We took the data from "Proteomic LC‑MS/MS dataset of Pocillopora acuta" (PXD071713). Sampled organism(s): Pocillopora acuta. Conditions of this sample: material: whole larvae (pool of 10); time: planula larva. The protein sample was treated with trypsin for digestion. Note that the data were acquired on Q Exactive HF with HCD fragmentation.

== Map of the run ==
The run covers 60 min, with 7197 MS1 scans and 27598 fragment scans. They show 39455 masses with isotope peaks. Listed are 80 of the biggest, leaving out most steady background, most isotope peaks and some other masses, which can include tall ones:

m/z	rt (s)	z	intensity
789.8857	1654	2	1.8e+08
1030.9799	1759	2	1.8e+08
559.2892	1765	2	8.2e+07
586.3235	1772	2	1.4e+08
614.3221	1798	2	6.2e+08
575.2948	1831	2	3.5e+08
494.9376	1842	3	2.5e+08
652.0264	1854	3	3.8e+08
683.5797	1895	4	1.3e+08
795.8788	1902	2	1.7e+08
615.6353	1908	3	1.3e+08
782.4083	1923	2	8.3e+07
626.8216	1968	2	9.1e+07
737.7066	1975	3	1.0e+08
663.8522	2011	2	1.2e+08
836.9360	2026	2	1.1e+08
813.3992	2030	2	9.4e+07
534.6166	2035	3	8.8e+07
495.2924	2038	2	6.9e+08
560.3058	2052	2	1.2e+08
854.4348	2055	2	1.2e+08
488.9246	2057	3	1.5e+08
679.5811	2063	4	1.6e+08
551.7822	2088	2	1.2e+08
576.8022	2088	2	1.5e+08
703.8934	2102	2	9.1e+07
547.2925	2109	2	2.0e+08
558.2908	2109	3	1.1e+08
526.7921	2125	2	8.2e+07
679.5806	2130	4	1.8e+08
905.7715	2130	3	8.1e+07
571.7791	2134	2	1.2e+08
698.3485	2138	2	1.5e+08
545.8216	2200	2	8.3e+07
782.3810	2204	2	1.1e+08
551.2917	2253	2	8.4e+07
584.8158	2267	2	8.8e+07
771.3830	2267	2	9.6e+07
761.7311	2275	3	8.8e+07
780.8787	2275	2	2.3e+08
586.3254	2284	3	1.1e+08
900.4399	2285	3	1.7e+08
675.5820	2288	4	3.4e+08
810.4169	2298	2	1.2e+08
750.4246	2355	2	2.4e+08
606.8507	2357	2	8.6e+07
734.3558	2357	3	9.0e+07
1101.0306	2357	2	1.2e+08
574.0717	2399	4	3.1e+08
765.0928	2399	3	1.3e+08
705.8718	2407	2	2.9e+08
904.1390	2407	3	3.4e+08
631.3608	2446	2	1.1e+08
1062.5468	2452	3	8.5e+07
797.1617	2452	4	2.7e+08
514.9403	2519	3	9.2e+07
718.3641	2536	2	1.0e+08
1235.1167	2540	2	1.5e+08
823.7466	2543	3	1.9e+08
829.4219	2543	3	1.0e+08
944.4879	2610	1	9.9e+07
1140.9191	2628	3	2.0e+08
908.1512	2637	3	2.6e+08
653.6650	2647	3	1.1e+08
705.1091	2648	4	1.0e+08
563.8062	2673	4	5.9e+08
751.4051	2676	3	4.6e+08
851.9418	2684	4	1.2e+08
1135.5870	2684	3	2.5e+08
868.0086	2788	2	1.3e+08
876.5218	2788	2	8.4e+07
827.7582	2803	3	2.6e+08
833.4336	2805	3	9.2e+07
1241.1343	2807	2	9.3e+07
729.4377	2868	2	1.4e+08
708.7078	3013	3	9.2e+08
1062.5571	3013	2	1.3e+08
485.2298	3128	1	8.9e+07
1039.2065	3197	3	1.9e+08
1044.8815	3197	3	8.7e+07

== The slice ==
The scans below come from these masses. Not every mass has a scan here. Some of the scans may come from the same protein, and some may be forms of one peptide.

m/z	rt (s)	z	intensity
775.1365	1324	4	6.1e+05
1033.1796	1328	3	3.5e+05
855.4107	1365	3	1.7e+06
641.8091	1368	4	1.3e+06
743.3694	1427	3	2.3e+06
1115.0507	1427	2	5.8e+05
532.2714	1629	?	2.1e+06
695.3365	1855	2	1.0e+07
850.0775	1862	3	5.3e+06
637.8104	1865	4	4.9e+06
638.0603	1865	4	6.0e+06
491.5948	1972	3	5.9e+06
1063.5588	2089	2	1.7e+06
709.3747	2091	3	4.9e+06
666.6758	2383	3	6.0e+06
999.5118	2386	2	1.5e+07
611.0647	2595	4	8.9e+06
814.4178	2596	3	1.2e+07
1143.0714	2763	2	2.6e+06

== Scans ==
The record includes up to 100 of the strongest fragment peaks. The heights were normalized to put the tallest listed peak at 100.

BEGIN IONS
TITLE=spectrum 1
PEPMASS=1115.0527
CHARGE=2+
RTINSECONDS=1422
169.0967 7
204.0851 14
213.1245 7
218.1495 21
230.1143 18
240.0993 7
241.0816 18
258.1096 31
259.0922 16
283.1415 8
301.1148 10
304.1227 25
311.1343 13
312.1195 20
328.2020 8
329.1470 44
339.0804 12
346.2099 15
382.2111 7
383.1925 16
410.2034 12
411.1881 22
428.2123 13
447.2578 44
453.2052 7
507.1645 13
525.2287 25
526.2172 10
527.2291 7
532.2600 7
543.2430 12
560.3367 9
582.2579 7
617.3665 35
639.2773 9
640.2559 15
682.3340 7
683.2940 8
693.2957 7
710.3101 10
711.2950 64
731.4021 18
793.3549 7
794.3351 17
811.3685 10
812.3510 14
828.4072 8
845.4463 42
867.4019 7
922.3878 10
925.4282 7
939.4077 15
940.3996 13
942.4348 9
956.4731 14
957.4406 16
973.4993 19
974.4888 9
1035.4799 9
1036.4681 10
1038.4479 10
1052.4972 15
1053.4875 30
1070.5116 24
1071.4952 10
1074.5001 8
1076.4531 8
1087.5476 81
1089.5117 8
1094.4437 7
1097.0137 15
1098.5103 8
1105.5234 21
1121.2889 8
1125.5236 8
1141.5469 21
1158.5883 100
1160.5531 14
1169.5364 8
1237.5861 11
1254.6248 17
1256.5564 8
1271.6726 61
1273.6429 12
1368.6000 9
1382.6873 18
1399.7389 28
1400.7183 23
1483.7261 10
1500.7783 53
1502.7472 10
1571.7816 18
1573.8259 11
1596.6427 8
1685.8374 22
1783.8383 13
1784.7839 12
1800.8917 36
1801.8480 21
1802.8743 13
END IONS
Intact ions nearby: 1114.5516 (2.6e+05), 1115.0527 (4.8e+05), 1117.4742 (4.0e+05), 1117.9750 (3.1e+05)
Putative IDs:
1. QEAVDNATQLANQNNGLTQAK at M+1 (confidence 99%)
From: Myosin motor domain-containing protein (pdam_00004233, A0A3M6UH47, Pocillopora damicornis)
Annotated peaks: y2 = 218.1495, a2 = 230.1143, b2-H2O = 240.0993, b2-NH3 = 241.0816, b2 = 258.1096, int DNA = 301.1148, b3-H2O = 311.1343, b3-NH3 = 312.1195, b3 = 329.1470, y3 = 346.2099, b4-H2O = 410.2034, b4-NH3 = 411.1881, b4 = 428.2123, y4 = 447.2578, b5-H2O = 525.2287, b5-NH3 = 526.2172, b5 = 543.2430, y5 = 560.3367, y6 = 617.3665, b6-H2O = 639.2773, b6-NH3 = 640.2559, b7-H2O = 710.3101, b7-NH3 = 711.2950, y7 = 731.4021, b8-H2O = 811.3685, b8-NH3 = 812.3510, y8-NH3 = 828.4072, y8 = 845.4463, b9-H2O = 939.4077, b9-NH3 = 940.3996, y9-NH3 = 956.4731, b9 = 957.4406, y9 = 973.4993, b10-H2O = 1052.4972, b10-NH3 = 1053.4875, b10 = 1070.5116, y10 = 1087.5476, b11 = 1141.5469, y11 = 1158.5883, b12-H2O = 1237.5861, y12-NH3 = 1254.6248, y12 = 1271.6726, y13-NH3 = 1382.6873, y13 = 1399.7389, y14-NH3 = 1483.7261, y14 = 1500.7783, y16 = 1685.8374, y17-NH3 = 1783.8383, y17 = 1800.8917

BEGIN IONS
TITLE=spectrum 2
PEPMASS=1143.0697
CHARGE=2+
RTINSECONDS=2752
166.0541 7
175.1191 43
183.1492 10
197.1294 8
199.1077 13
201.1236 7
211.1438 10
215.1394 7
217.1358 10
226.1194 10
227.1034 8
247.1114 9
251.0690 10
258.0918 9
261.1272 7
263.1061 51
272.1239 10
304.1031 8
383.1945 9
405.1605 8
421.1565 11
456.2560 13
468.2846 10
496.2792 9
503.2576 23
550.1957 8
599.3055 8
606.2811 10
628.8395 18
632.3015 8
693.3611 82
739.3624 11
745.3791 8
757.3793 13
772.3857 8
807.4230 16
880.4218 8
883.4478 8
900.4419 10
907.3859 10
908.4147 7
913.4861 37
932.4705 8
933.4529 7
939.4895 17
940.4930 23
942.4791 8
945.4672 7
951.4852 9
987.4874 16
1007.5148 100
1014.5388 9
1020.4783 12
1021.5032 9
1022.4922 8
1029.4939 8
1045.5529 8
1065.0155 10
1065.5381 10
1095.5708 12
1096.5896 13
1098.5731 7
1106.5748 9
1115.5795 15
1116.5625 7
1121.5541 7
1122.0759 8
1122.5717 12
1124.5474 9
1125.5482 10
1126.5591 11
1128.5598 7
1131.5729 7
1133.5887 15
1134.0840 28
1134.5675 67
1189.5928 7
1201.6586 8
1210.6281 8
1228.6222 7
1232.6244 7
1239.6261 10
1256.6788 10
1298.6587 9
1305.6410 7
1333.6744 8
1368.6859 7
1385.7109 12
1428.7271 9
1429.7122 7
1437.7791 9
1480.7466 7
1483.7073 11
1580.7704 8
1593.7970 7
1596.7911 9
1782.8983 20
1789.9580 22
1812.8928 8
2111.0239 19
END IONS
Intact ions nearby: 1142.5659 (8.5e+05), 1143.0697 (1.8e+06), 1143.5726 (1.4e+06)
Putative IDs:
1. VGDIASELDELRNQLEQAER (confidence 99%)
From: Myosin motor domain-containing protein (pdam_00004233, A0A3M6UH47, Pocillopora damicornis)
Annotated peaks: y1 = 175.1191, b3 = 272.1239, y4 = 503.2576, y10++ = 628.8395, y5 = 632.3015, y11++ = 693.3611, y6 = 745.3791, y13++ = 807.4230, b9 = 900.4419, y8 = 987.4874, y17++ = 1007.5148, b11-H2O = 1124.5474, b11-H2O 13C = 1125.5482, y9-NH3 = 1126.5591, precursor-NH3++ = 1134.5675, y10 = 1256.6788, b12 = 1298.6587, y11-NH3 = 1368.6859, y11 = 1385.7109, y12-NH3 = 1483.7073, y13-NH3 = 1596.7911, b16 = 1782.8983, y15-NH3 = 1812.8928, b19 = 2111.0239

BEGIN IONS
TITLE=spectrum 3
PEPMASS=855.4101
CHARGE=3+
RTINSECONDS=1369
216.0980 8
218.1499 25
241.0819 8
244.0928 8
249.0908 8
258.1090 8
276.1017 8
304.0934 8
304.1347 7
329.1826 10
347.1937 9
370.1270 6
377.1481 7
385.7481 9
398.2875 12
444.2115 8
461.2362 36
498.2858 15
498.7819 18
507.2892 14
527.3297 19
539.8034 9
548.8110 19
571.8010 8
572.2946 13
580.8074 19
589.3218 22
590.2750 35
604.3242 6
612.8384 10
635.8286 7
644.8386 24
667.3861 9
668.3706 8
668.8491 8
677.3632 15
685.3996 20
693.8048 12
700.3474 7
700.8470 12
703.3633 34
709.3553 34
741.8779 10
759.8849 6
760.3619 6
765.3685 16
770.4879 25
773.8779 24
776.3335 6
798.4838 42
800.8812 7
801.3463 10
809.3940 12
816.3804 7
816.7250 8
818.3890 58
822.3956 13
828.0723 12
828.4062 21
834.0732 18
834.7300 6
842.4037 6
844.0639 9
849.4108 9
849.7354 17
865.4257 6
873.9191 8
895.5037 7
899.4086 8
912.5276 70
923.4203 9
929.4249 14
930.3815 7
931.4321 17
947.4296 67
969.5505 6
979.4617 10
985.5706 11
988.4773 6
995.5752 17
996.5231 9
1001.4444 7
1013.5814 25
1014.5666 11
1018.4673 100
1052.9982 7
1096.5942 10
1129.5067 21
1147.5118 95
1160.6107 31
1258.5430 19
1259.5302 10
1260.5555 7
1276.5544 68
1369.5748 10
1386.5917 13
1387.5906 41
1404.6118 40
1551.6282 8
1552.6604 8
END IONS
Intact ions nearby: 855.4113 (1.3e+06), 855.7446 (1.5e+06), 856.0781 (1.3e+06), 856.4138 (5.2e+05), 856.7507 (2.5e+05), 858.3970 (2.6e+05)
Putative IDs:
1. RKLEGTINTM(+15.99)QEEAEDLENEAK (confidence 99%)
From: Myosin motor domain-containing protein (pdam_00004233, A0A3M6UH47, Pocillopora damicornis)
Annotated peaks: int NT = 216.0980, y2 = 218.1499, int EN = 244.0928, int TM(+15.99) = 249.0908, int QE = 258.1090, int M(+15.99)Q = 276.1017, y3-H2O = 329.1826, y3 = 347.1937, int TM(+15.99)Q = 377.1481, b3 = 398.2875, y4-NH3 = 444.2115, y4 = 461.2362, b9-H2O++ = 498.2858, b9-NH3++ = 498.7819, b9++ = 507.2892, b4 = 527.3297, b10-H2O++ = 571.8010, b10-NH3++ = 572.2946, b10++ = 580.8074, y5 = 590.2750, b11-H2O++ = 635.8286, b11++ = 644.8386, b6-H2O = 667.3861, b6-NH3 = 668.3706, b6 = 685.3996, y12-H2O++ = 693.8048, b12-H2O++ = 700.3474, b12-NH3++ = 700.8470, y6 = 703.3633, b12++ = 709.3553, b13-NH3++ = 765.3685, a7 = 770.4879, b13++ = 773.8779, y13++ = 776.3335, b7 = 798.4838, b14-NH3++ = 800.8812, b14++ = 809.3940, y7 = 818.3890, precursor-CH4SO+++ = 834.0732, precursor-H2O+++ = 849.4108, precursor-NH3+++ = 849.7354, b15++ = 873.9191, b8-NH3 = 895.5037, b8 = 912.5276, y8-H2O = 929.4249, b16++ = 931.4321, y8 = 947.4296, b17-NH3++ = 979.4617, y9-NH3 = 1001.4444, b9 = 1013.5814, y9 = 1018.4673, y10-H2O = 1129.5067, y10 = 1147.5118, b10 = 1160.6107, y11-H2O = 1258.5430, y11-NH3 = 1259.5302, y11 = 1276.5544, y12-H2O = 1386.5917, y12-NH3 = 1387.5906, y12 = 1404.6118

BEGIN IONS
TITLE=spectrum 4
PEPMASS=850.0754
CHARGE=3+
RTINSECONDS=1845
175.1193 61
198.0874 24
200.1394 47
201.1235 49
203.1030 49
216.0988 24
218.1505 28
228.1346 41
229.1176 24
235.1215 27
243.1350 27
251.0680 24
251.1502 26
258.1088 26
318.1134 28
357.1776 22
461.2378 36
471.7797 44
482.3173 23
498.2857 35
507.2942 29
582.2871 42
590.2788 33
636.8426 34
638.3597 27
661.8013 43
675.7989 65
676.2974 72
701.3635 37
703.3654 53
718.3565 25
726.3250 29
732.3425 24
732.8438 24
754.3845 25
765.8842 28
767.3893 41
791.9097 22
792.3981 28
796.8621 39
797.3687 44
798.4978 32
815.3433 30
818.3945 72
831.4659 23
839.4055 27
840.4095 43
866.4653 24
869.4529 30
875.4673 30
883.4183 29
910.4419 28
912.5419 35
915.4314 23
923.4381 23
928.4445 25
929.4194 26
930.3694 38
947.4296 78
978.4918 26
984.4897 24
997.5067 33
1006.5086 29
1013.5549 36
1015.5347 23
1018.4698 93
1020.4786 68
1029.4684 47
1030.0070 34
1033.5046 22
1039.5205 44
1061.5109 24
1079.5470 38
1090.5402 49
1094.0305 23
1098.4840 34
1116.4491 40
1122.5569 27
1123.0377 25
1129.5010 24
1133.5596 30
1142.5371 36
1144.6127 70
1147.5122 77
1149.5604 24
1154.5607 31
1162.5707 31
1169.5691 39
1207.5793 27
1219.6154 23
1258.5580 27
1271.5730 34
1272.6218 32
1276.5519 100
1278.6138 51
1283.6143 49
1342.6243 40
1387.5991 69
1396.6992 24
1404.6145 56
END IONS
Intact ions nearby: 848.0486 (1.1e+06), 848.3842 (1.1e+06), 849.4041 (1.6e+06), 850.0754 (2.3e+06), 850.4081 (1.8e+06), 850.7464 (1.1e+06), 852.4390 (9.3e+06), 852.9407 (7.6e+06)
Against scan 3, the neutral mass is about 16.00 Da lighter. The peaks in common include scan 3's y5, y6, y7, y8, y9, y10, y11 and y12. Moved by the same mass, divided by the ion's charge: that scan's b10 to 1144.6127, b11++ to 636.8426, b12++ to 701.3635, b13++ to 765.8842, b16++ to 923.4381.
Putative IDs:
1. RKLEGTINTMQEEAEDLENEAK (confidence 99%)
From: Myosin motor domain-containing protein (pdam_00004233, A0A3M6UH47, Pocillopora damicornis)
Annotated peaks: y2-H2O = 200.1394, y2-NH3 = 201.1235, y2 = 218.1505, int LEN = 357.1776, y4 = 461.2378, b9-H2O++ = 498.2857, b9++ = 507.2942, y5 = 590.2788, b11++ = 636.8426, b12++ = 701.3635, y6 = 703.3654, b13++ = 765.8842, b14-H2O++ = 792.3981, b7 = 798.4978, y7 = 818.3945, b8 = 912.5419, b16++ = 923.4381, y8-H2O = 929.4194, y8 = 947.4296, y9 = 1018.4698, y10-H2O = 1129.5010, b10 = 1144.6127, y10 = 1147.5122, y11-H2O = 1258.5580, y11 = 1276.5519, y12-NH3 = 1387.5991, y12 = 1404.6145

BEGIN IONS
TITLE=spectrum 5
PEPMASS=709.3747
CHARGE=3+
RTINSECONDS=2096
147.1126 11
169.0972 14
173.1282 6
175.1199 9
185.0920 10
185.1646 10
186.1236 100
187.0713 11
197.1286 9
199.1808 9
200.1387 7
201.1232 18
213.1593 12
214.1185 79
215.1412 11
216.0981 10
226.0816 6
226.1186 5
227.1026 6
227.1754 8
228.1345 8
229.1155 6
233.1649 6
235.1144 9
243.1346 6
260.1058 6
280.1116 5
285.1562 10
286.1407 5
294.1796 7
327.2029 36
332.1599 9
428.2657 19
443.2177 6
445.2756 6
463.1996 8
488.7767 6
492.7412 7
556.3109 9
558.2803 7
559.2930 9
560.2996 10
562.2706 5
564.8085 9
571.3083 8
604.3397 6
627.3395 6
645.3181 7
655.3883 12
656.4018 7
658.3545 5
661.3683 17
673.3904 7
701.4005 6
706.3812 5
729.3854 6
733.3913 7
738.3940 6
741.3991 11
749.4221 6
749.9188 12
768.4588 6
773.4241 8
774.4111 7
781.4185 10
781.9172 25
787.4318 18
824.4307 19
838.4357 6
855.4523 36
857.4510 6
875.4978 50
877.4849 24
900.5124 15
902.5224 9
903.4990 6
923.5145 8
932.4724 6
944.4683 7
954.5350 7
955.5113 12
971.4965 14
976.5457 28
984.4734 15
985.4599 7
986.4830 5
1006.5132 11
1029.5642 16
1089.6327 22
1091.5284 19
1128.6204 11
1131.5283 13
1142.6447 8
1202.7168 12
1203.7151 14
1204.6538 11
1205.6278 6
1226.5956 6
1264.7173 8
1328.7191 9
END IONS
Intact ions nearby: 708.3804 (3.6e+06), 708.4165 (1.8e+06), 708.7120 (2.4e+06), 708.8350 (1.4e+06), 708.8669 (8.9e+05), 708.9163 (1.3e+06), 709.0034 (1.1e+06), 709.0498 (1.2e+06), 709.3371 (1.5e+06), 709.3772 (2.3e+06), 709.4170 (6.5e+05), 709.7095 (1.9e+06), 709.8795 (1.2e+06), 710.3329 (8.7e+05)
Putative IDs:
1. KNLEAANNELEINLDNALK (confidence 90%)
From: Myosin motor domain-containing protein (pdam_00004233, A0A3M6UH47, Pocillopora damicornis)
Annotated peaks: y1 = 147.1126, b2-NH3 = 226.1186, y4 = 445.2756, b9++ = 492.7412, b5 = 556.3109, y5 = 560.2996, b6 = 627.3395, y6-H2O = 655.3883, y6 = 673.3904, b7 = 741.3991, y7 = 787.4318, y8 = 900.5124, b9 = 984.4734, y9 = 1029.5642, y10 = 1142.6447, b11 = 1226.5956

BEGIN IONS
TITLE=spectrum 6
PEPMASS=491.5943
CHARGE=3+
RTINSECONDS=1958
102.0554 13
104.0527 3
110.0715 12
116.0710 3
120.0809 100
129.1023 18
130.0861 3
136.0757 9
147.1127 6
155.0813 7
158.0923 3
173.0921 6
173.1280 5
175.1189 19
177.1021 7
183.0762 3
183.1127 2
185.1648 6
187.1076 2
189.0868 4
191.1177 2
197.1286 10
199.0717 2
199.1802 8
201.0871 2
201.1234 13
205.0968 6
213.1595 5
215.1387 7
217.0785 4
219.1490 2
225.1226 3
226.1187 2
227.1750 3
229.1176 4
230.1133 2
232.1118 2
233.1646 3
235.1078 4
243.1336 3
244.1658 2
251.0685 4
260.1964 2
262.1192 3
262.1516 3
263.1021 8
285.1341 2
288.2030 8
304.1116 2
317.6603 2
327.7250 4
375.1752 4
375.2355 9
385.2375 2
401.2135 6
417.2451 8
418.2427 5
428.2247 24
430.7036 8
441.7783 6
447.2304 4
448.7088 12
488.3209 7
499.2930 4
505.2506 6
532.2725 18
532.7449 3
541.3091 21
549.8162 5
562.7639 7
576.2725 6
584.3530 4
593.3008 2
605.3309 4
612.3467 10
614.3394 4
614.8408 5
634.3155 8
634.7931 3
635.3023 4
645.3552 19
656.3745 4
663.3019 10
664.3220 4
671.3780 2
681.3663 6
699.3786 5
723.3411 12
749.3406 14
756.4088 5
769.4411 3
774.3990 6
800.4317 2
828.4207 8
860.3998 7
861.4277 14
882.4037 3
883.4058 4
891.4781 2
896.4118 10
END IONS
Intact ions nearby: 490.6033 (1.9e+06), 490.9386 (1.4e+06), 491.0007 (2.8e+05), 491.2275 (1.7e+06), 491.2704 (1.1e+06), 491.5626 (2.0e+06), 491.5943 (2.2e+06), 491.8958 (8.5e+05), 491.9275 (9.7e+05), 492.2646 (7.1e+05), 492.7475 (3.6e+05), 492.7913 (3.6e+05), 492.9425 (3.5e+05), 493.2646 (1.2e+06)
Putative IDs:
1. RVGDIASELDELR (confidence 99%)
From: Myosin motor domain-containing protein (pdam_00004233, A0A3M6UH47, Pocillopora damicornis)
Annotated peaks: immonium E = 102.0554, b2-NH3++ = 120.0809, y1-NH3 = 158.0923, y1 = 175.1189, b5-H2O++ = 262.1516, y2 = 288.2030, y3 = 417.2451, b4 = 428.2247, y4 = 532.2725, b5 = 541.3091, a6 = 584.3530, b6 = 612.3467, y5 = 645.3552, b7-H2O = 681.3663, b7 = 699.3786, y6 = 774.3990, b8 = 828.4207, y7 = 861.4277

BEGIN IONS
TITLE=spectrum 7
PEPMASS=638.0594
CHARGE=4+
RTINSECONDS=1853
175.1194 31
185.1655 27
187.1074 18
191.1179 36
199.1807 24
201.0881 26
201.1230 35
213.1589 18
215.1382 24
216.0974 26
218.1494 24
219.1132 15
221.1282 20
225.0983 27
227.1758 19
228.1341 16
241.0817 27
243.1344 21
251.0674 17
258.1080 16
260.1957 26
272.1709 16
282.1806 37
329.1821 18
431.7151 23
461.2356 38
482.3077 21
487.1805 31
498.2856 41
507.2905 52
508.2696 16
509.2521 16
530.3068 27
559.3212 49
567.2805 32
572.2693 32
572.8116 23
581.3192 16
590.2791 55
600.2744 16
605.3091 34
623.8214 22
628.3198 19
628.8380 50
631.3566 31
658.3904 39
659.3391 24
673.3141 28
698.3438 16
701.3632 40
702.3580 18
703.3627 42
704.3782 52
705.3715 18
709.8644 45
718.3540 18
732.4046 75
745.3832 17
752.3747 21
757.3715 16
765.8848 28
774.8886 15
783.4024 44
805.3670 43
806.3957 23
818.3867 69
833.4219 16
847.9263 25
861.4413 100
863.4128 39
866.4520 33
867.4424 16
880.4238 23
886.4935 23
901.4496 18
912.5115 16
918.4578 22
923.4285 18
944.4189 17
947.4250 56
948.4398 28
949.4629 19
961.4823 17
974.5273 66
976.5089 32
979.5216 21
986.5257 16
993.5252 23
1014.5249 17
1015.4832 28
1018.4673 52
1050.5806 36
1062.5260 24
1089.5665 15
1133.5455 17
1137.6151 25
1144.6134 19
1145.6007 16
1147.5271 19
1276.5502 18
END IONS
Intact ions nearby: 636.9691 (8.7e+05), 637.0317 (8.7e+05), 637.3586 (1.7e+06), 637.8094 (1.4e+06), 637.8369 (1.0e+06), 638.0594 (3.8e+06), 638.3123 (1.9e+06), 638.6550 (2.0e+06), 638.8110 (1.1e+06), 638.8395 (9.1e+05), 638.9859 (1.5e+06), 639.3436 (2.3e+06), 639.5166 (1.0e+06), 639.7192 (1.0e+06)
Putative IDs:
1. RKLEGTINTMQEEAEDLENEAK at M+1 (confidence 99%)
From: Myosin motor domain-containing protein (pdam_00004233, A0A3M6UH47, Pocillopora damicornis)
Annotated peaks: y2-NH3 = 201.1230, y2 = 218.1494, y3-H2O = 329.1821, y4 = 461.2356, b9-H2O++ = 498.2856, b9++ = 507.2905, y5-H2O = 572.2693, b10++ = 572.8116, y5 = 590.2791, b11-NH3++ = 628.3198, b12++ = 701.3632, y6 = 703.3627, b13-NH3++ = 757.3715, b13++ = 765.8848, y7 = 818.3867, b16++ = 923.4285, y8 = 947.4250, y9 = 1018.4673, b10 = 1144.6134, y10 = 1147.5271, y11 = 1276.5502

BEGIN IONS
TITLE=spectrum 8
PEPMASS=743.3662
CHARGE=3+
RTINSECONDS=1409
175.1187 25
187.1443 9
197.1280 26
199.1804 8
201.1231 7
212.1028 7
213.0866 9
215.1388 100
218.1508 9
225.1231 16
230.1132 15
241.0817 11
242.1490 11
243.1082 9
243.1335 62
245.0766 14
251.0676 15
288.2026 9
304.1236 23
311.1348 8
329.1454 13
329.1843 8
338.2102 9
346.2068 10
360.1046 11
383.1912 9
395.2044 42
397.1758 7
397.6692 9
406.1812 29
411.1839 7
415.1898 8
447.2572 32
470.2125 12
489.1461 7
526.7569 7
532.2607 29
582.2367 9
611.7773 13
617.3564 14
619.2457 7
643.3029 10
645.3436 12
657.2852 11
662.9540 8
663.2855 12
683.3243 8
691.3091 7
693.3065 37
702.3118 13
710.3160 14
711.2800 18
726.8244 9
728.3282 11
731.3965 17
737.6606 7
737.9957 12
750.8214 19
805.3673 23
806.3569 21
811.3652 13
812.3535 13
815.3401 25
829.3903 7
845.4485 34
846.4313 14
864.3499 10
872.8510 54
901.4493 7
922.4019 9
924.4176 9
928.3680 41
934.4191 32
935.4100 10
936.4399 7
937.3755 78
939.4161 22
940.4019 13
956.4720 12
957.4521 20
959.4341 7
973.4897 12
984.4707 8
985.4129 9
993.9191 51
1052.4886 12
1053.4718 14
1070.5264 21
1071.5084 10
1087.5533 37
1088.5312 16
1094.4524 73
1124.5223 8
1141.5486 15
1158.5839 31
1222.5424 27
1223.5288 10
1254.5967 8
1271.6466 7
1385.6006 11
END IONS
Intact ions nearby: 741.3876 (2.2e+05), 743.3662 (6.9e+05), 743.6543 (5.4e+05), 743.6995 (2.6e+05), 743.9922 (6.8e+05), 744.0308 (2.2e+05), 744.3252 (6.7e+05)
Putative IDs:
1. QEAVDNATQLANQNNGLTQAK (confidence 99%)
From: Myosin motor domain-containing protein (pdam_00004233, A0A3M6UH47, Pocillopora damicornis)
Annotated peaks: y2-NH3 = 201.1231, y2 = 218.1508, a2 = 230.1132, b2-NH3 = 241.0817, b3-H2O = 311.1348, b3 = 329.1454, y3-NH3 = 329.1843, y3 = 346.2068, b4-NH3 = 411.1839, y4 = 447.2572, y6 = 617.3564, b6 = 657.2852, b7-H2O = 710.3160, b7 = 728.3282, y7 = 731.3965, b8-H2O = 811.3652, b8-NH3 = 812.3535, y8 = 845.4485, b9-H2O = 939.4161, b9-NH3 = 940.4019, y9-NH3 = 956.4720, y9 = 973.4897, b10-H2O = 1052.4886, b10-NH3 = 1053.4718, b10 = 1070.5264, y10 = 1087.5533, b11-NH3 = 1124.5223, b11 = 1141.5486, y11 = 1158.5839, y12 = 1271.6466
Apparently also in the isolation window: ELIEDEDYKC(+57.02)EC(+57.02)LHGYR, 3+, precursor 743.66. Ions: y1 = 175.1187, b2 = 243.1335, y3 = 395.2044, y4 = 532.2607, y5 = 645.3436, y7 = 934.4191, y8 = 1094.4524, y9 = 1222.5424, y10 = 1385.6006

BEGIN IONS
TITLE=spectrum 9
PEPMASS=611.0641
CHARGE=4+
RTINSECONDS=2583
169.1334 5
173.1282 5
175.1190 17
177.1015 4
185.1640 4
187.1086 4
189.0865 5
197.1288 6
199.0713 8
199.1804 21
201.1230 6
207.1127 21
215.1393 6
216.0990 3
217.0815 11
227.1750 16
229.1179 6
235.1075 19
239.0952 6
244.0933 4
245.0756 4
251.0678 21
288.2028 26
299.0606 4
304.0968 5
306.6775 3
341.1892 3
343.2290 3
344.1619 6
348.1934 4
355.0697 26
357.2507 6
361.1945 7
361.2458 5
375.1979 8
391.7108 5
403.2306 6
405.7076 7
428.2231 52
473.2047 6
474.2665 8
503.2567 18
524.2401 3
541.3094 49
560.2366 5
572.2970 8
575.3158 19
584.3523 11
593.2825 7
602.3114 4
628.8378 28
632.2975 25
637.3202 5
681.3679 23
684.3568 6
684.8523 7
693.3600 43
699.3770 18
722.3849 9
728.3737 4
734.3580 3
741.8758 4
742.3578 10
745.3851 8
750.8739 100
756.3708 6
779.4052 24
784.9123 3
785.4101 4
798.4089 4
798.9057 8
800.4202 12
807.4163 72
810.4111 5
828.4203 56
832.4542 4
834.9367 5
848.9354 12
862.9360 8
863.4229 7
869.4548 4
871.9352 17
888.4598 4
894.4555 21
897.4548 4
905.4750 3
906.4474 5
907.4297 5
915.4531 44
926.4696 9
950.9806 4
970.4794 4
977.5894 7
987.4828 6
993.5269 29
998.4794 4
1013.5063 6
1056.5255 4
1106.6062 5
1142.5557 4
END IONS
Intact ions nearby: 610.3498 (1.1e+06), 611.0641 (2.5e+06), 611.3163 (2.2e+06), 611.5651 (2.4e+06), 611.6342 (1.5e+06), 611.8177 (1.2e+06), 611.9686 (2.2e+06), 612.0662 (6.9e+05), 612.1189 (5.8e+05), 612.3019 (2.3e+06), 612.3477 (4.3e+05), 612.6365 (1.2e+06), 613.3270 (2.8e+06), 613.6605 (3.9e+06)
Relative to scan 2, this peptide measures about 156.10 Da heavier. Recurring here: that scan's y1, y4, y5, y6, y8, y10++, y11++ and y13++. Moved by the same mass: scan 2's b3 to 428.2231 (b4 here), b9 to 1056.5255 (b10 here).
Putative IDs:
1. RVGDIASELDELRNQLEQAER (confidence 99%)
From: Myosin motor domain-containing protein (pdam_00004233, A0A3M6UH47, Pocillopora damicornis)
Annotated peaks: y1 = 175.1190, int SE-CO = 189.0865, int SE-H2O = 199.0713, int DI-CO = 201.1230, int SE = 217.0815, int DI = 229.1179, int DE = 245.0756, b6++ = 306.6775, b7-H2O++ = 341.1892, y3 = 375.1979, b8-H2O++ = 405.7076, b4 = 428.2231, y4 = 503.2567, b5 = 541.3094, y9++ = 572.2970, y10++ = 628.8378, y5 = 632.2975, b7-H2O = 681.3679, y11-H2O++ = 684.3568, y11-NH3++ = 684.8523, y11++ = 693.3600, b7 = 699.3770, y12-NH3++ = 742.3578, y6 = 745.3851, y12++ = 750.8739, y13-H2O++ = 798.4089, y13-NH3++ = 798.9057, a8 = 800.4202, y13++ = 807.4163, b8-H2O = 810.4111, b8 = 828.4203, b15++ = 848.9354, y14-H2O++ = 862.9360, y14-NH3++ = 863.4229, y14++ = 871.9352, b16++ = 905.4750, y15-H2O++ = 906.4474, y15++ = 915.4531, y8 = 987.4828, b10 = 1056.5255
Apparently also in the isolation window: AYLPVM(+15.99)ESFGFTADLR, 3+, precursor 611.63. Ions: b2 = 235.1075, y2 = 288.2028, b3 = 348.1934, y3 = 403.2306, y4 = 474.2665, y5 = 575.3158, y6 = 722.3849, y7 = 779.4052, y8 = 926.4696, y9 = 1013.5063

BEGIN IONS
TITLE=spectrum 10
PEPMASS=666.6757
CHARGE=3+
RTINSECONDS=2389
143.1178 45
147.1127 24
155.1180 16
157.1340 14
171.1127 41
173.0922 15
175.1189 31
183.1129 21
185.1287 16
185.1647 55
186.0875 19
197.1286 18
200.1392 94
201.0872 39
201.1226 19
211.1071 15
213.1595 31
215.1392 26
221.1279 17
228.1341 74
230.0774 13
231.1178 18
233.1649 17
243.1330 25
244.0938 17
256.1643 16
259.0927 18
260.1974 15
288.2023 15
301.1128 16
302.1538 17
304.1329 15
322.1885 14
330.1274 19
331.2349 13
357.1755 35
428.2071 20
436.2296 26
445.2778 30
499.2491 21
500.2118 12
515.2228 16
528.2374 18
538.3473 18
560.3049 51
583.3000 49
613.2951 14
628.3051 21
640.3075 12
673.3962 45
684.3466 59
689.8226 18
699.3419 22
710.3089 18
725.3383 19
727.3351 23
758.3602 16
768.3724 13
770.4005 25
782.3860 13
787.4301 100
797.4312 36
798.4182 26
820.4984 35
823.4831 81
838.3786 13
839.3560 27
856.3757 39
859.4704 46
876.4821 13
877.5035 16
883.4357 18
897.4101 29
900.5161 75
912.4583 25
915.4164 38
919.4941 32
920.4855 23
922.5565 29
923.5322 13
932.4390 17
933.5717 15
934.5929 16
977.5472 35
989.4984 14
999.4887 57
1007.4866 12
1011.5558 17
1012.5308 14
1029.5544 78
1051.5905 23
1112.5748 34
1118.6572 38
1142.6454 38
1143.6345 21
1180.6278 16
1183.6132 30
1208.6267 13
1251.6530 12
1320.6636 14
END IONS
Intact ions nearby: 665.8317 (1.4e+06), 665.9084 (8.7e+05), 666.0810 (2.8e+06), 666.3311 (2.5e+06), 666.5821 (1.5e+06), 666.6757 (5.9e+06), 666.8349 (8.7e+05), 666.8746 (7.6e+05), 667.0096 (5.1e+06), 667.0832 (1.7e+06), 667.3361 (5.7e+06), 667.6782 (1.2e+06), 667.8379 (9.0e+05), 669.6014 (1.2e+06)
Compared with scan 5, the neutral mass is about 128.10 Da lighter. The peaks in common include scan 5's y1, y4, y5, y6, y7, y8, y9 and y10. Moved by the same mass: that scan's b5 to 428.2071 (b4 here), b6 to 499.2491 (b5 here), b7 to 613.2951 (b6 here), b9 to 856.3757 (b8 here).
Putative IDs:
1. NLEAANNELEINLDNALK (confidence 99%)
From: Myosin motor domain-containing protein (pdam_00004233, A0A3M6UH47, Pocillopora damicornis)
Annotated peaks: y1 = 147.1127, a2 = 200.1392, b2-NH3 = 211.1071, b2 = 228.1341, y2 = 260.1974, int DNA = 301.1128, y3 = 331.2349, b3 = 357.1755, b4 = 428.2071, y4 = 445.2778, b5 = 499.2491, y5 = 560.3049, b6 = 613.2951, y6 = 673.3962, a7 = 699.3419, b7-NH3 = 710.3089, b7 = 727.3351, y7-NH3 = 770.4005, y7 = 787.4301, b8-H2O = 838.3786, b8-NH3 = 839.3560, b8 = 856.3757, y8 = 900.5161, y9-H2O = 1011.5558, y9-NH3 = 1012.5308, y9 = 1029.5544, y10 = 1142.6454

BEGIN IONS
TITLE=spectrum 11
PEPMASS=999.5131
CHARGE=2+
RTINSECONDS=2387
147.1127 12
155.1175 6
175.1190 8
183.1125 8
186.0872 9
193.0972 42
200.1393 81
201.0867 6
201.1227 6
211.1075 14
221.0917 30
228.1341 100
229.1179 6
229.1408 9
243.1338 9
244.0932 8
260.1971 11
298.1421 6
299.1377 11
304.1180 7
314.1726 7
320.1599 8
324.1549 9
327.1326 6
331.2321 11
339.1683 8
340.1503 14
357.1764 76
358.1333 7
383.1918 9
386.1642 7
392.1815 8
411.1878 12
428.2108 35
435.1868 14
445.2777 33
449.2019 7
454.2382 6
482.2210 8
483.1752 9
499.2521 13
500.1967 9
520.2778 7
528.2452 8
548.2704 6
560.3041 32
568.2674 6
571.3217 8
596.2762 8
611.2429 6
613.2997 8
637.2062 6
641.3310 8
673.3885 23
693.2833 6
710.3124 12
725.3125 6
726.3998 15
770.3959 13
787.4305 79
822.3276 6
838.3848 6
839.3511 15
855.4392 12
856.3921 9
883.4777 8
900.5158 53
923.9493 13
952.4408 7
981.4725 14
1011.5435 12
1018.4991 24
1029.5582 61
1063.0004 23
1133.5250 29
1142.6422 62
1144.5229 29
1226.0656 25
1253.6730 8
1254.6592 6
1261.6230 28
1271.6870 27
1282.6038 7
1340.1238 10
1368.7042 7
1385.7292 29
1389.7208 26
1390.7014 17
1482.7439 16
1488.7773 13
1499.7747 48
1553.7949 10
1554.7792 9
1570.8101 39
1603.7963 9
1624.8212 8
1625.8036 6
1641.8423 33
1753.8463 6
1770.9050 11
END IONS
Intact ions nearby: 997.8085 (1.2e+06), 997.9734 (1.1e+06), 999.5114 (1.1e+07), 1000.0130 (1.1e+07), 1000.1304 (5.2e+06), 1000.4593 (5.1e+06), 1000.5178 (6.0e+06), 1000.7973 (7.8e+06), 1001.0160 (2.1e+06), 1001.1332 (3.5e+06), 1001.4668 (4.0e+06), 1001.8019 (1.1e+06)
The same neutral mass as scan 10, in a different charge state and at about the same time. Shared peaks include that scan's y3, y4, y5, y6, y7, y8, y9 and y10.
Putative IDs:
1. NLEAANNELEINLDNALK (confidence 99%)
From: Myosin motor domain-containing protein (pdam_00004233, A0A3M6UH47, Pocillopora damicornis)
Annotated peaks: y1 = 147.1127, int AN = 186.0872, a2 = 200.1393, int EA = 201.0867, int LD-CO = 201.1227, b2-NH3 = 211.1075, b2 = 228.1341, int LD = 229.1179, int LE = 243.1338, int NE = 244.0932, y2 = 260.1971, int LEA = 314.1726, y3 = 331.2321, b3-H2O = 339.1683, b3-NH3 = 340.1503, b3 = 357.1764, int NNE = 358.1333, int EAAN = 386.1642, b4-NH3 = 411.1878, b4 = 428.2108, y4 = 445.2777, b5-NH3 = 482.2210, b5 = 499.2521, y5 = 560.3041, b6 = 613.2997, y6 = 673.3885, b7-NH3 = 710.3124, y7 = 787.4305, b8-NH3 = 839.3511, y8 = 900.5158, b9-NH3 = 952.4408, y9-H2O = 1011.5435, y9 = 1029.5582, y10 = 1142.6422, y11-H2O = 1253.6730, y11-NH3 = 1254.6592, y11 = 1271.6870, y12-NH3 = 1368.7042, y12 = 1385.7292, y13-NH3 = 1482.7439, y13 = 1499.7747, y14-NH3 = 1553.7949, y14 = 1570.8101, y15-NH3 = 1624.8212, y15 = 1641.8423, y16-NH3 = 1753.8463

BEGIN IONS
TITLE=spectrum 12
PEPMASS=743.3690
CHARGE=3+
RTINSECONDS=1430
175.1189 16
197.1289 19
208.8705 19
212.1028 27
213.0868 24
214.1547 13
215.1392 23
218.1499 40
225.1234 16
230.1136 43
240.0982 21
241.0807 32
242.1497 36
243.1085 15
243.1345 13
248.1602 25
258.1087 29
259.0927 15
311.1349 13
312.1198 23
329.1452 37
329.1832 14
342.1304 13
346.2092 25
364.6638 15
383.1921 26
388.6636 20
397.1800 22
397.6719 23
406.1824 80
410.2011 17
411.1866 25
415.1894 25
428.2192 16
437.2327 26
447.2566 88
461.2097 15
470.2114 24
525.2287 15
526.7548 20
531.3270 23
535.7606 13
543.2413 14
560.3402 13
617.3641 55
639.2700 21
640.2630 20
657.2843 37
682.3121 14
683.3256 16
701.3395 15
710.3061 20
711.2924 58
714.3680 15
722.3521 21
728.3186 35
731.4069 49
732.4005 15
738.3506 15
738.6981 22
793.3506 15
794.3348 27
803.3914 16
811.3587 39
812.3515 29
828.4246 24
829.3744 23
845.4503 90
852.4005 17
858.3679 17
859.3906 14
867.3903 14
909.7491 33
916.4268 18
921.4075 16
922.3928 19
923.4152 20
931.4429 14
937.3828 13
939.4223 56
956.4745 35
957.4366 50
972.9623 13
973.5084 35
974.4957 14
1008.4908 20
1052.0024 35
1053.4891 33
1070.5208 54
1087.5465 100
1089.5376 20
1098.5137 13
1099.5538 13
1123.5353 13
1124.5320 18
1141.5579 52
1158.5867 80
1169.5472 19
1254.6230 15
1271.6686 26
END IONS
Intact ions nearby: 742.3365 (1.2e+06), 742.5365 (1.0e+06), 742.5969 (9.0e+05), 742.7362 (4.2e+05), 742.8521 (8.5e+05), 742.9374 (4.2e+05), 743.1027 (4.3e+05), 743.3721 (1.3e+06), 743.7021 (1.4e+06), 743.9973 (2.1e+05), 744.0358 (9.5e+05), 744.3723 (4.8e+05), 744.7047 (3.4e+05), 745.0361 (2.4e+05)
Same precursor as scan 8 and at about the same time. Shared peaks include scan 8's y4, y6, y7, y8, y9, y10, y11 and y12.
Putative IDs:
1. QEAVDNATQLANQNNGLTQAK (confidence 99%)
From: Myosin motor domain-containing protein (pdam_00004233, A0A3M6UH47, Pocillopora damicornis)
Annotated peaks: int LT-H2O = 197.1289, int QL-CO = 214.1547, int LT = 215.1392, y2 = 218.1499, a2 = 230.1136, b2-H2O = 240.0982, b2-NH3 = 241.0807, int QL = 242.1497, int NQ = 243.1085, b2 = 258.1087, b3-H2O = 311.1349, b3-NH3 = 312.1198, b3 = 329.1452, y3-NH3 = 329.1832, y3 = 346.2092, b4-H2O = 410.2011, b4-NH3 = 411.1866, b4 = 428.2192, y4 = 447.2566, b5-H2O = 525.2287, y10-NH3++ = 535.7606, b5 = 543.2413, y5 = 560.3402, y6 = 617.3641, b6-H2O = 639.2700, b6-NH3 = 640.2630, b6 = 657.2843, b7-H2O = 710.3061, b7-NH3 = 711.2924, b7 = 728.3186, y7 = 731.4069, b8-H2O = 811.3587, b8-NH3 = 812.3515, y8-NH3 = 828.4246, b8 = 829.3744, y8 = 845.4503, b9-H2O = 939.4223, y9-NH3 = 956.4745, b9 = 957.4366, y9 = 973.5084, b10-NH3 = 1053.4891, b10 = 1070.5208, y10 = 1087.5465, b11-H2O = 1123.5353, b11-NH3 = 1124.5320, b11 = 1141.5579, y11 = 1158.5867, y12 = 1271.6686

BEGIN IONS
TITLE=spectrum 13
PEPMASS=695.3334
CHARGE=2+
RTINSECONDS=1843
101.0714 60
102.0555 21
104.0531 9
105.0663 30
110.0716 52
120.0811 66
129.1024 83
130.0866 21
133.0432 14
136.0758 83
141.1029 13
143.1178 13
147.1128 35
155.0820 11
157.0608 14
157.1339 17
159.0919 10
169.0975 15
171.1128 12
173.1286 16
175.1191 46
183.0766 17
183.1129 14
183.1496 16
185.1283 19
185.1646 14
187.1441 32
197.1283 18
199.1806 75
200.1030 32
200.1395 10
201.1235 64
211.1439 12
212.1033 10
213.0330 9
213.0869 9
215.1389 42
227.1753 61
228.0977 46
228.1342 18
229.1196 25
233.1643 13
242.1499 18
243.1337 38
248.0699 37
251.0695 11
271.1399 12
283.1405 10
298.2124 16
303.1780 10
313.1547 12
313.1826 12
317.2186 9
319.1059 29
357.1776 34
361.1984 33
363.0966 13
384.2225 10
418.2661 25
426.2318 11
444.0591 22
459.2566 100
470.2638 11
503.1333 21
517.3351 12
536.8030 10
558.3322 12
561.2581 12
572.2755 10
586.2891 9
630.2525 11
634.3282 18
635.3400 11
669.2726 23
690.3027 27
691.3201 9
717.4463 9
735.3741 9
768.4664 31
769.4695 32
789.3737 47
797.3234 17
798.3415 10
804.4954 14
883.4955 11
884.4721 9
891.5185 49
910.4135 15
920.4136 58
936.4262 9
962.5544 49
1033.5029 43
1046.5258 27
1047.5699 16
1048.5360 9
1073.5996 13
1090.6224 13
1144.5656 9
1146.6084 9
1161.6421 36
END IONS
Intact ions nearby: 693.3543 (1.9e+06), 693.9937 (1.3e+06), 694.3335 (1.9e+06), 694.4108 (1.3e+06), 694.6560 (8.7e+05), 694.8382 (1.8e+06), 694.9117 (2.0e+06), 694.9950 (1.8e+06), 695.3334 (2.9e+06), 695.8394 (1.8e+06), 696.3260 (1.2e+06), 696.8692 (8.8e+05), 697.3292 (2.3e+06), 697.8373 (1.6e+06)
Putative IDs:
1. DLQLMVEEEQR (confidence 90%)
From: Myosin motor domain-containing protein (pdam_00004233, A0A3M6UH47, Pocillopora damicornis)
Annotated peaks: immonium Q = 101.0714, immonium E = 102.0555, immonium M = 104.0531, y1 = 175.1191, a2 = 201.1235, b2 = 229.1196, y2 = 303.1780, b3 = 357.1776, b4 = 470.2638, y4 = 561.2581, y9-H2O++ = 572.2755, y5 = 690.3027, y6 = 789.3737, y7 = 920.4136, y8 = 1033.5029
Apparently also in the isolation window: ILAQASSSLVTGIK, 2+, precursor 694.41. Ions: y1 = 147.1128, b2 = 227.1753, b3 = 298.2124, y3 = 317.2186, y4 = 418.2661, y5 = 517.3351, y7 = 717.4463, y9 = 891.5185, y10 = 962.5544, y12 = 1161.6421

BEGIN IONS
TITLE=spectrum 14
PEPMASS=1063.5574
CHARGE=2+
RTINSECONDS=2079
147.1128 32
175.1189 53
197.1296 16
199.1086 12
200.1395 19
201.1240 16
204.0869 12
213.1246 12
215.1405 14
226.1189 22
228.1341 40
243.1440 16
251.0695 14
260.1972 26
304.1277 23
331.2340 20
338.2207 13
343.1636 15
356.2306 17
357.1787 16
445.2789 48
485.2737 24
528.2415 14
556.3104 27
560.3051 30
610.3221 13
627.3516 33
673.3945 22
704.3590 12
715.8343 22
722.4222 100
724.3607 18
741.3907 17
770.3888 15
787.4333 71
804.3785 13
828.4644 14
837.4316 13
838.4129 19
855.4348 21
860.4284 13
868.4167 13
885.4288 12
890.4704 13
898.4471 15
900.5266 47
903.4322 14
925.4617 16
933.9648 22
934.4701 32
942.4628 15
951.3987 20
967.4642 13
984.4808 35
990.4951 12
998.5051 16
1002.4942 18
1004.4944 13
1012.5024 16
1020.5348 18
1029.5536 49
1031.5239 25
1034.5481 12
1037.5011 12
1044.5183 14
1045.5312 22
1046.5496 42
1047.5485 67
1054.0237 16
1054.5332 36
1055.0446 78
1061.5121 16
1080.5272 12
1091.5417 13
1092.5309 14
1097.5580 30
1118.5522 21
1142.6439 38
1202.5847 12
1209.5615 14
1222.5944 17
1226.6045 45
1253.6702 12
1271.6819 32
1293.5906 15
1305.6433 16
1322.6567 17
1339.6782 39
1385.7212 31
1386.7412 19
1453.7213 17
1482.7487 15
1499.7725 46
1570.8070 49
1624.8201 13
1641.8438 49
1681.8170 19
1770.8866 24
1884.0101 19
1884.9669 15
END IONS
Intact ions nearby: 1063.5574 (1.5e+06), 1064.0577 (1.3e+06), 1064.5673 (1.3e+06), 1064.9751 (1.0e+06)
Same neutral mass as scan 5, in a different charge state and at about the same time. Shared peaks include scan 5's y1, y4, y5, y6, y7, y8, y9 and y10.
Putative IDs:
1. KNLEAANNELEINLDNALK (confidence 99%)
From: Myosin motor domain-containing protein (pdam_00004233, A0A3M6UH47, Pocillopora damicornis)
Annotated peaks: y1 = 147.1128, int NL-CO = 200.1395, b2-NH3 = 226.1189, int NL = 228.1341, b2 = 243.1440, y2 = 260.1972, y3 = 331.2340, b3-H2O = 338.2207, int NLD = 343.1636, b3 = 356.2306, int NLE = 357.1787, y4 = 445.2789, b4 = 485.2737, b5 = 556.3104, y5 = 560.3051, b6-NH3 = 610.3221, b6 = 627.3516, y6 = 673.3945, b7-NH3 = 724.3607, b7 = 741.3907, y7 = 787.4333, b8-H2O = 837.4316, b8-NH3 = 838.4129, b8 = 855.4348, b16++ = 898.4471, y8 = 900.5266, b17-NH3++ = 925.4617, b17++ = 933.9648, b17++ 13C = 934.4701, b9 = 984.4808, b18++ = 990.4951, y9 = 1029.5536, precursor-NH3++ = 1055.0446, b10-NH3 = 1080.5272, b10 = 1097.5580, y10 = 1142.6439, b11-NH3 = 1209.5615, b11 = 1226.6045, y11-H2O = 1253.6702, y11 = 1271.6819, b12-NH3 = 1322.6567, b12 = 1339.6782, y12 = 1385.7212, b13 = 1453.7213, y13-NH3 = 1482.7487, y13 = 1499.7725, y14 = 1570.8070, y15-NH3 = 1624.8201, y15 = 1641.8438, y16 = 1770.8866

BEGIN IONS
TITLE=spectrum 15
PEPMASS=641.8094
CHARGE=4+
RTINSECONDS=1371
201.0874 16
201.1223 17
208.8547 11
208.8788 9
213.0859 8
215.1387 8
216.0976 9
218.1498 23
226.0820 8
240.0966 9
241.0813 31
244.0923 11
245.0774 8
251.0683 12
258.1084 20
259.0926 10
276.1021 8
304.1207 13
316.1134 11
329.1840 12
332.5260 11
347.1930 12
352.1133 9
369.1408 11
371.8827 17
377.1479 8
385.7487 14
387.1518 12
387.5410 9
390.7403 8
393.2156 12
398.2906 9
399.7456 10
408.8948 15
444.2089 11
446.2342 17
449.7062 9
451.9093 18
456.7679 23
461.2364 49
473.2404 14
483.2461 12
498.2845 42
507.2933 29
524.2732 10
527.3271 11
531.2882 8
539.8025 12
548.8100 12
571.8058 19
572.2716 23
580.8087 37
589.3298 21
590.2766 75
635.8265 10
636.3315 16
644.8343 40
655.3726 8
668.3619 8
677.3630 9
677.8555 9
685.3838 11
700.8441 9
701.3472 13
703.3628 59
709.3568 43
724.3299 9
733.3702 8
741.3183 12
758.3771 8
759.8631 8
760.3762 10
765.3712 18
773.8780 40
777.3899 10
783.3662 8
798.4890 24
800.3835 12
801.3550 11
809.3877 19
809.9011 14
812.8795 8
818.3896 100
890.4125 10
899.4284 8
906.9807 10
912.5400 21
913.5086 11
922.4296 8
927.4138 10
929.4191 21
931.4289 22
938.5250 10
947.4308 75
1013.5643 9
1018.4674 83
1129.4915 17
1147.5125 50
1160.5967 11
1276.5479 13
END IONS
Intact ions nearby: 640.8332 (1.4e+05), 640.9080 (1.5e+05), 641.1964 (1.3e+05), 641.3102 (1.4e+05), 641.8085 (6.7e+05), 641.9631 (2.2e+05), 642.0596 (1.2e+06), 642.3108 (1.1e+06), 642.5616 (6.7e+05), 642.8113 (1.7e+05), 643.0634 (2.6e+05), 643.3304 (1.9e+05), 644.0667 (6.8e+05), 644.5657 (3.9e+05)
The same neutral mass as scan 3, in a different charge state and at about the same time. Recurring here: scan 3's y4, y5, y6, y7, y8, y9, y10 and y11.
Putative IDs:
1. RKLEGTINTM(+15.99)QEEAEDLENEAK (confidence 99%)
From: Myosin motor domain-containing protein (pdam_00004233, A0A3M6UH47, Pocillopora damicornis)
Annotated peaks: int EA = 201.0874, y2-NH3 = 201.1223, int TI = 215.1387, int NT = 216.0976, y2 = 218.1498, int EN-H2O = 226.0820, int QE-H2O = 240.0966, int EE-H2O = 241.0813, int EN = 244.0923, int ED = 245.0774, int QE = 258.1084, int EE = 259.0926, int M(+15.99)Q = 276.1021, int AED = 316.1134, y3-H2O = 329.1840, y3 = 347.1930, int QEE-H2O = 369.1408, int TM(+15.99)Q = 377.1479, int QEE = 387.1518, b10+++ = 387.5410, b7-H2O++ = 390.7403, b3 = 398.2906, b7++ = 399.7456, y4-NH3 = 444.2089, b8++ = 456.7679, y4 = 461.2364, b12+++ = 473.2404, b9-H2O++ = 498.2845, b9++ = 507.2933, b4 = 527.3271, b10-H2O++ = 571.8058, y5-H2O = 572.2716, b10++ = 580.8087, y5 = 590.2766, b11-H2O++ = 635.8265, b11-NH3++ = 636.3315, b11++ = 644.8343, b6-NH3 = 668.3619, b12-NH3++ = 700.8441, b12-NH3++ 13C = 701.3472, y6 = 703.3628, b12++ = 709.3568, b13-NH3++ = 765.3712, b13++ = 773.8780, b7 = 798.4890, y7-H2O = 800.3835, y7-NH3 = 801.3550, b14++ = 809.3877, y7 = 818.3896, b16-H2O++ = 922.4296, y8-H2O = 929.4191, b16++ = 931.4289, y8 = 947.4308, b9 = 1013.5643, y9 = 1018.4674, y10-H2O = 1129.4915, y10 = 1147.5125, b10 = 1160.5967, y11 = 1276.5479

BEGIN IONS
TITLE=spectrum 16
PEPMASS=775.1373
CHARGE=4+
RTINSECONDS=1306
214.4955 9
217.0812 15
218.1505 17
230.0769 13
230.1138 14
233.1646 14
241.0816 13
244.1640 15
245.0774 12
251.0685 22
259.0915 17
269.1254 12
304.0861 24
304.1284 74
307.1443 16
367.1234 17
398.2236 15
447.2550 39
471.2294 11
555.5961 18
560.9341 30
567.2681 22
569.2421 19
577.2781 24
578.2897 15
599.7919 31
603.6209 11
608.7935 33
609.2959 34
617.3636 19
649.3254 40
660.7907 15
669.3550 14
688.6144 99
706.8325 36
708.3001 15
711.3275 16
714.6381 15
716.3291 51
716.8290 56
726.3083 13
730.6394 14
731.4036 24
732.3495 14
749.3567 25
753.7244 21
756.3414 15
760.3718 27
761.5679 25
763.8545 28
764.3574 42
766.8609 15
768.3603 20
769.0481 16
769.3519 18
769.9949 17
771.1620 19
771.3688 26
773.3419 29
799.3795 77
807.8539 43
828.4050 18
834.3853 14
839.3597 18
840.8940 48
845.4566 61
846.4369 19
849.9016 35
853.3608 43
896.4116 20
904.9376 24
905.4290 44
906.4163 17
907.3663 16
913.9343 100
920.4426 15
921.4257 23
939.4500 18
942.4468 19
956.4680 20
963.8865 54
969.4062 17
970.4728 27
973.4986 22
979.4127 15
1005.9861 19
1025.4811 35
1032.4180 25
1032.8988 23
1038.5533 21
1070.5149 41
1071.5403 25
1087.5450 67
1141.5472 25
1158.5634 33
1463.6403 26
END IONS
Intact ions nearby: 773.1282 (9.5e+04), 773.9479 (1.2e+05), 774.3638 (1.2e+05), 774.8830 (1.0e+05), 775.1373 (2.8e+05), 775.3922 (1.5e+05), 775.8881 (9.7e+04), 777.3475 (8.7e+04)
Relative to scan 12, the neutral mass is about 869.43 Da heavier. Recurring here: that scan's y2, y4, y6, y7, y8, y9, y10 and y11.
Putative IDs:
1. KQAEQERQEAVDNATQLANQNNGLTQAK (confidence 99%)
From: Myosin motor domain-containing protein (pdam_00004233, A0A3M6UH47, Pocillopora damicornis)
Annotated peaks: y2 = 218.1505, y4 = 447.2550, b10++ = 599.7919, y6 = 617.3636, b11++ = 649.3254, b12++ = 706.8325, y7 = 731.4036, b13++ = 763.8545, b13++ 13C = 764.3574, b14++ = 799.3795, y8-NH3 = 828.4050, b15-H2O++ = 840.8940, y8 = 845.4566, b15++ = 849.9016, b16-H2O++ = 904.9376, b16-NH3++ = 905.4290, b16++ = 913.9343, y9-NH3 = 956.4680, b17++ = 970.4728, y9 = 973.4986, b18++ = 1005.9861, y10-NH3 = 1070.5149, y10 = 1087.5450, y11-NH3 = 1141.5472, y11 = 1158.5634

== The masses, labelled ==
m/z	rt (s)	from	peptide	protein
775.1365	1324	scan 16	KQAEQERQEAVDNATQLANQNNGLTQAK	Myosin motor domain-containing protein (A0A3M6UH47)
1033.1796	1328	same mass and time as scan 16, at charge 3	KQAEQERQEAVDNATQLANQNNGLTQAK	Myosin motor domain-containing protein (A0A3M6UH47)
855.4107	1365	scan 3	RKLEGTINTM(+15.99)QEEAEDLENEAK	Myosin motor domain-containing protein (A0A3M6UH47)
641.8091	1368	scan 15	RKLEGTINTM(+15.99)QEEAEDLENEAK	Myosin motor domain-containing protein (A0A3M6UH47)
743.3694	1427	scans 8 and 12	QEAVDNATQLANQNNGLTQAK	Myosin motor domain-containing protein (A0A3M6UH47)
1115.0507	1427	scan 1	QEAVDNATQLANQNNGLTQAK at M+1	Myosin motor domain-containing protein (A0A3M6UH47)
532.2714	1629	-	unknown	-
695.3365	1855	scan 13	DLQLMVEEEQR	Myosin motor domain-containing protein (A0A3M6UH47)
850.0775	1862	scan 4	RKLEGTINTMQEEAEDLENEAK	Myosin motor domain-containing protein (A0A3M6UH47)
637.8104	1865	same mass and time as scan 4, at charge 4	RKLEGTINTMQEEAEDLENEAK	Myosin motor domain-containing protein (A0A3M6UH47)
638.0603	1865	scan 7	RKLEGTINTMQEEAEDLENEAK at M+1	Myosin motor domain-containing protein (A0A3M6UH47)
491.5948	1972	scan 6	RVGDIASELDELR	Myosin motor domain-containing protein (A0A3M6UH47)
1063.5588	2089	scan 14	KNLEAANNELEINLDNALK	Myosin motor domain-containing protein (A0A3M6UH47)
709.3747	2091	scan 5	KNLEAANNELEINLDNALK	Myosin motor domain-containing protein (A0A3M6UH47)
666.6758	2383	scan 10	NLEAANNELEINLDNALK	Myosin motor domain-containing protein (A0A3M6UH47)
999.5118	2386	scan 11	NLEAANNELEINLDNALK	Myosin motor domain-containing protein (A0A3M6UH47)
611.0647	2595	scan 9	RVGDIASELDELRNQLEQAER	Myosin motor domain-containing protein (A0A3M6UH47)
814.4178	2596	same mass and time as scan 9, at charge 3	RVGDIASELDELRNQLEQAER	Myosin motor domain-containing protein (A0A3M6UH47)
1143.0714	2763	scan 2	VGDIASELDELRNQLEQAER	Myosin motor domain-containing protein (A0A3M6UH47)

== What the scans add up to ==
- Scans 1, 2, 3, 4, 5, 6, 7, 8, 9, 10, 11, 12, 13, 14, 15 and 16: 9 peptides of Myosin motor domain-containing protein (pdam_00004233, A0A3M6UH47, Pocillopora damicornis). These scans cover residues 1602-1620, 1638-1648, 1663-1683 and 1686-1735 of its 1980 residues.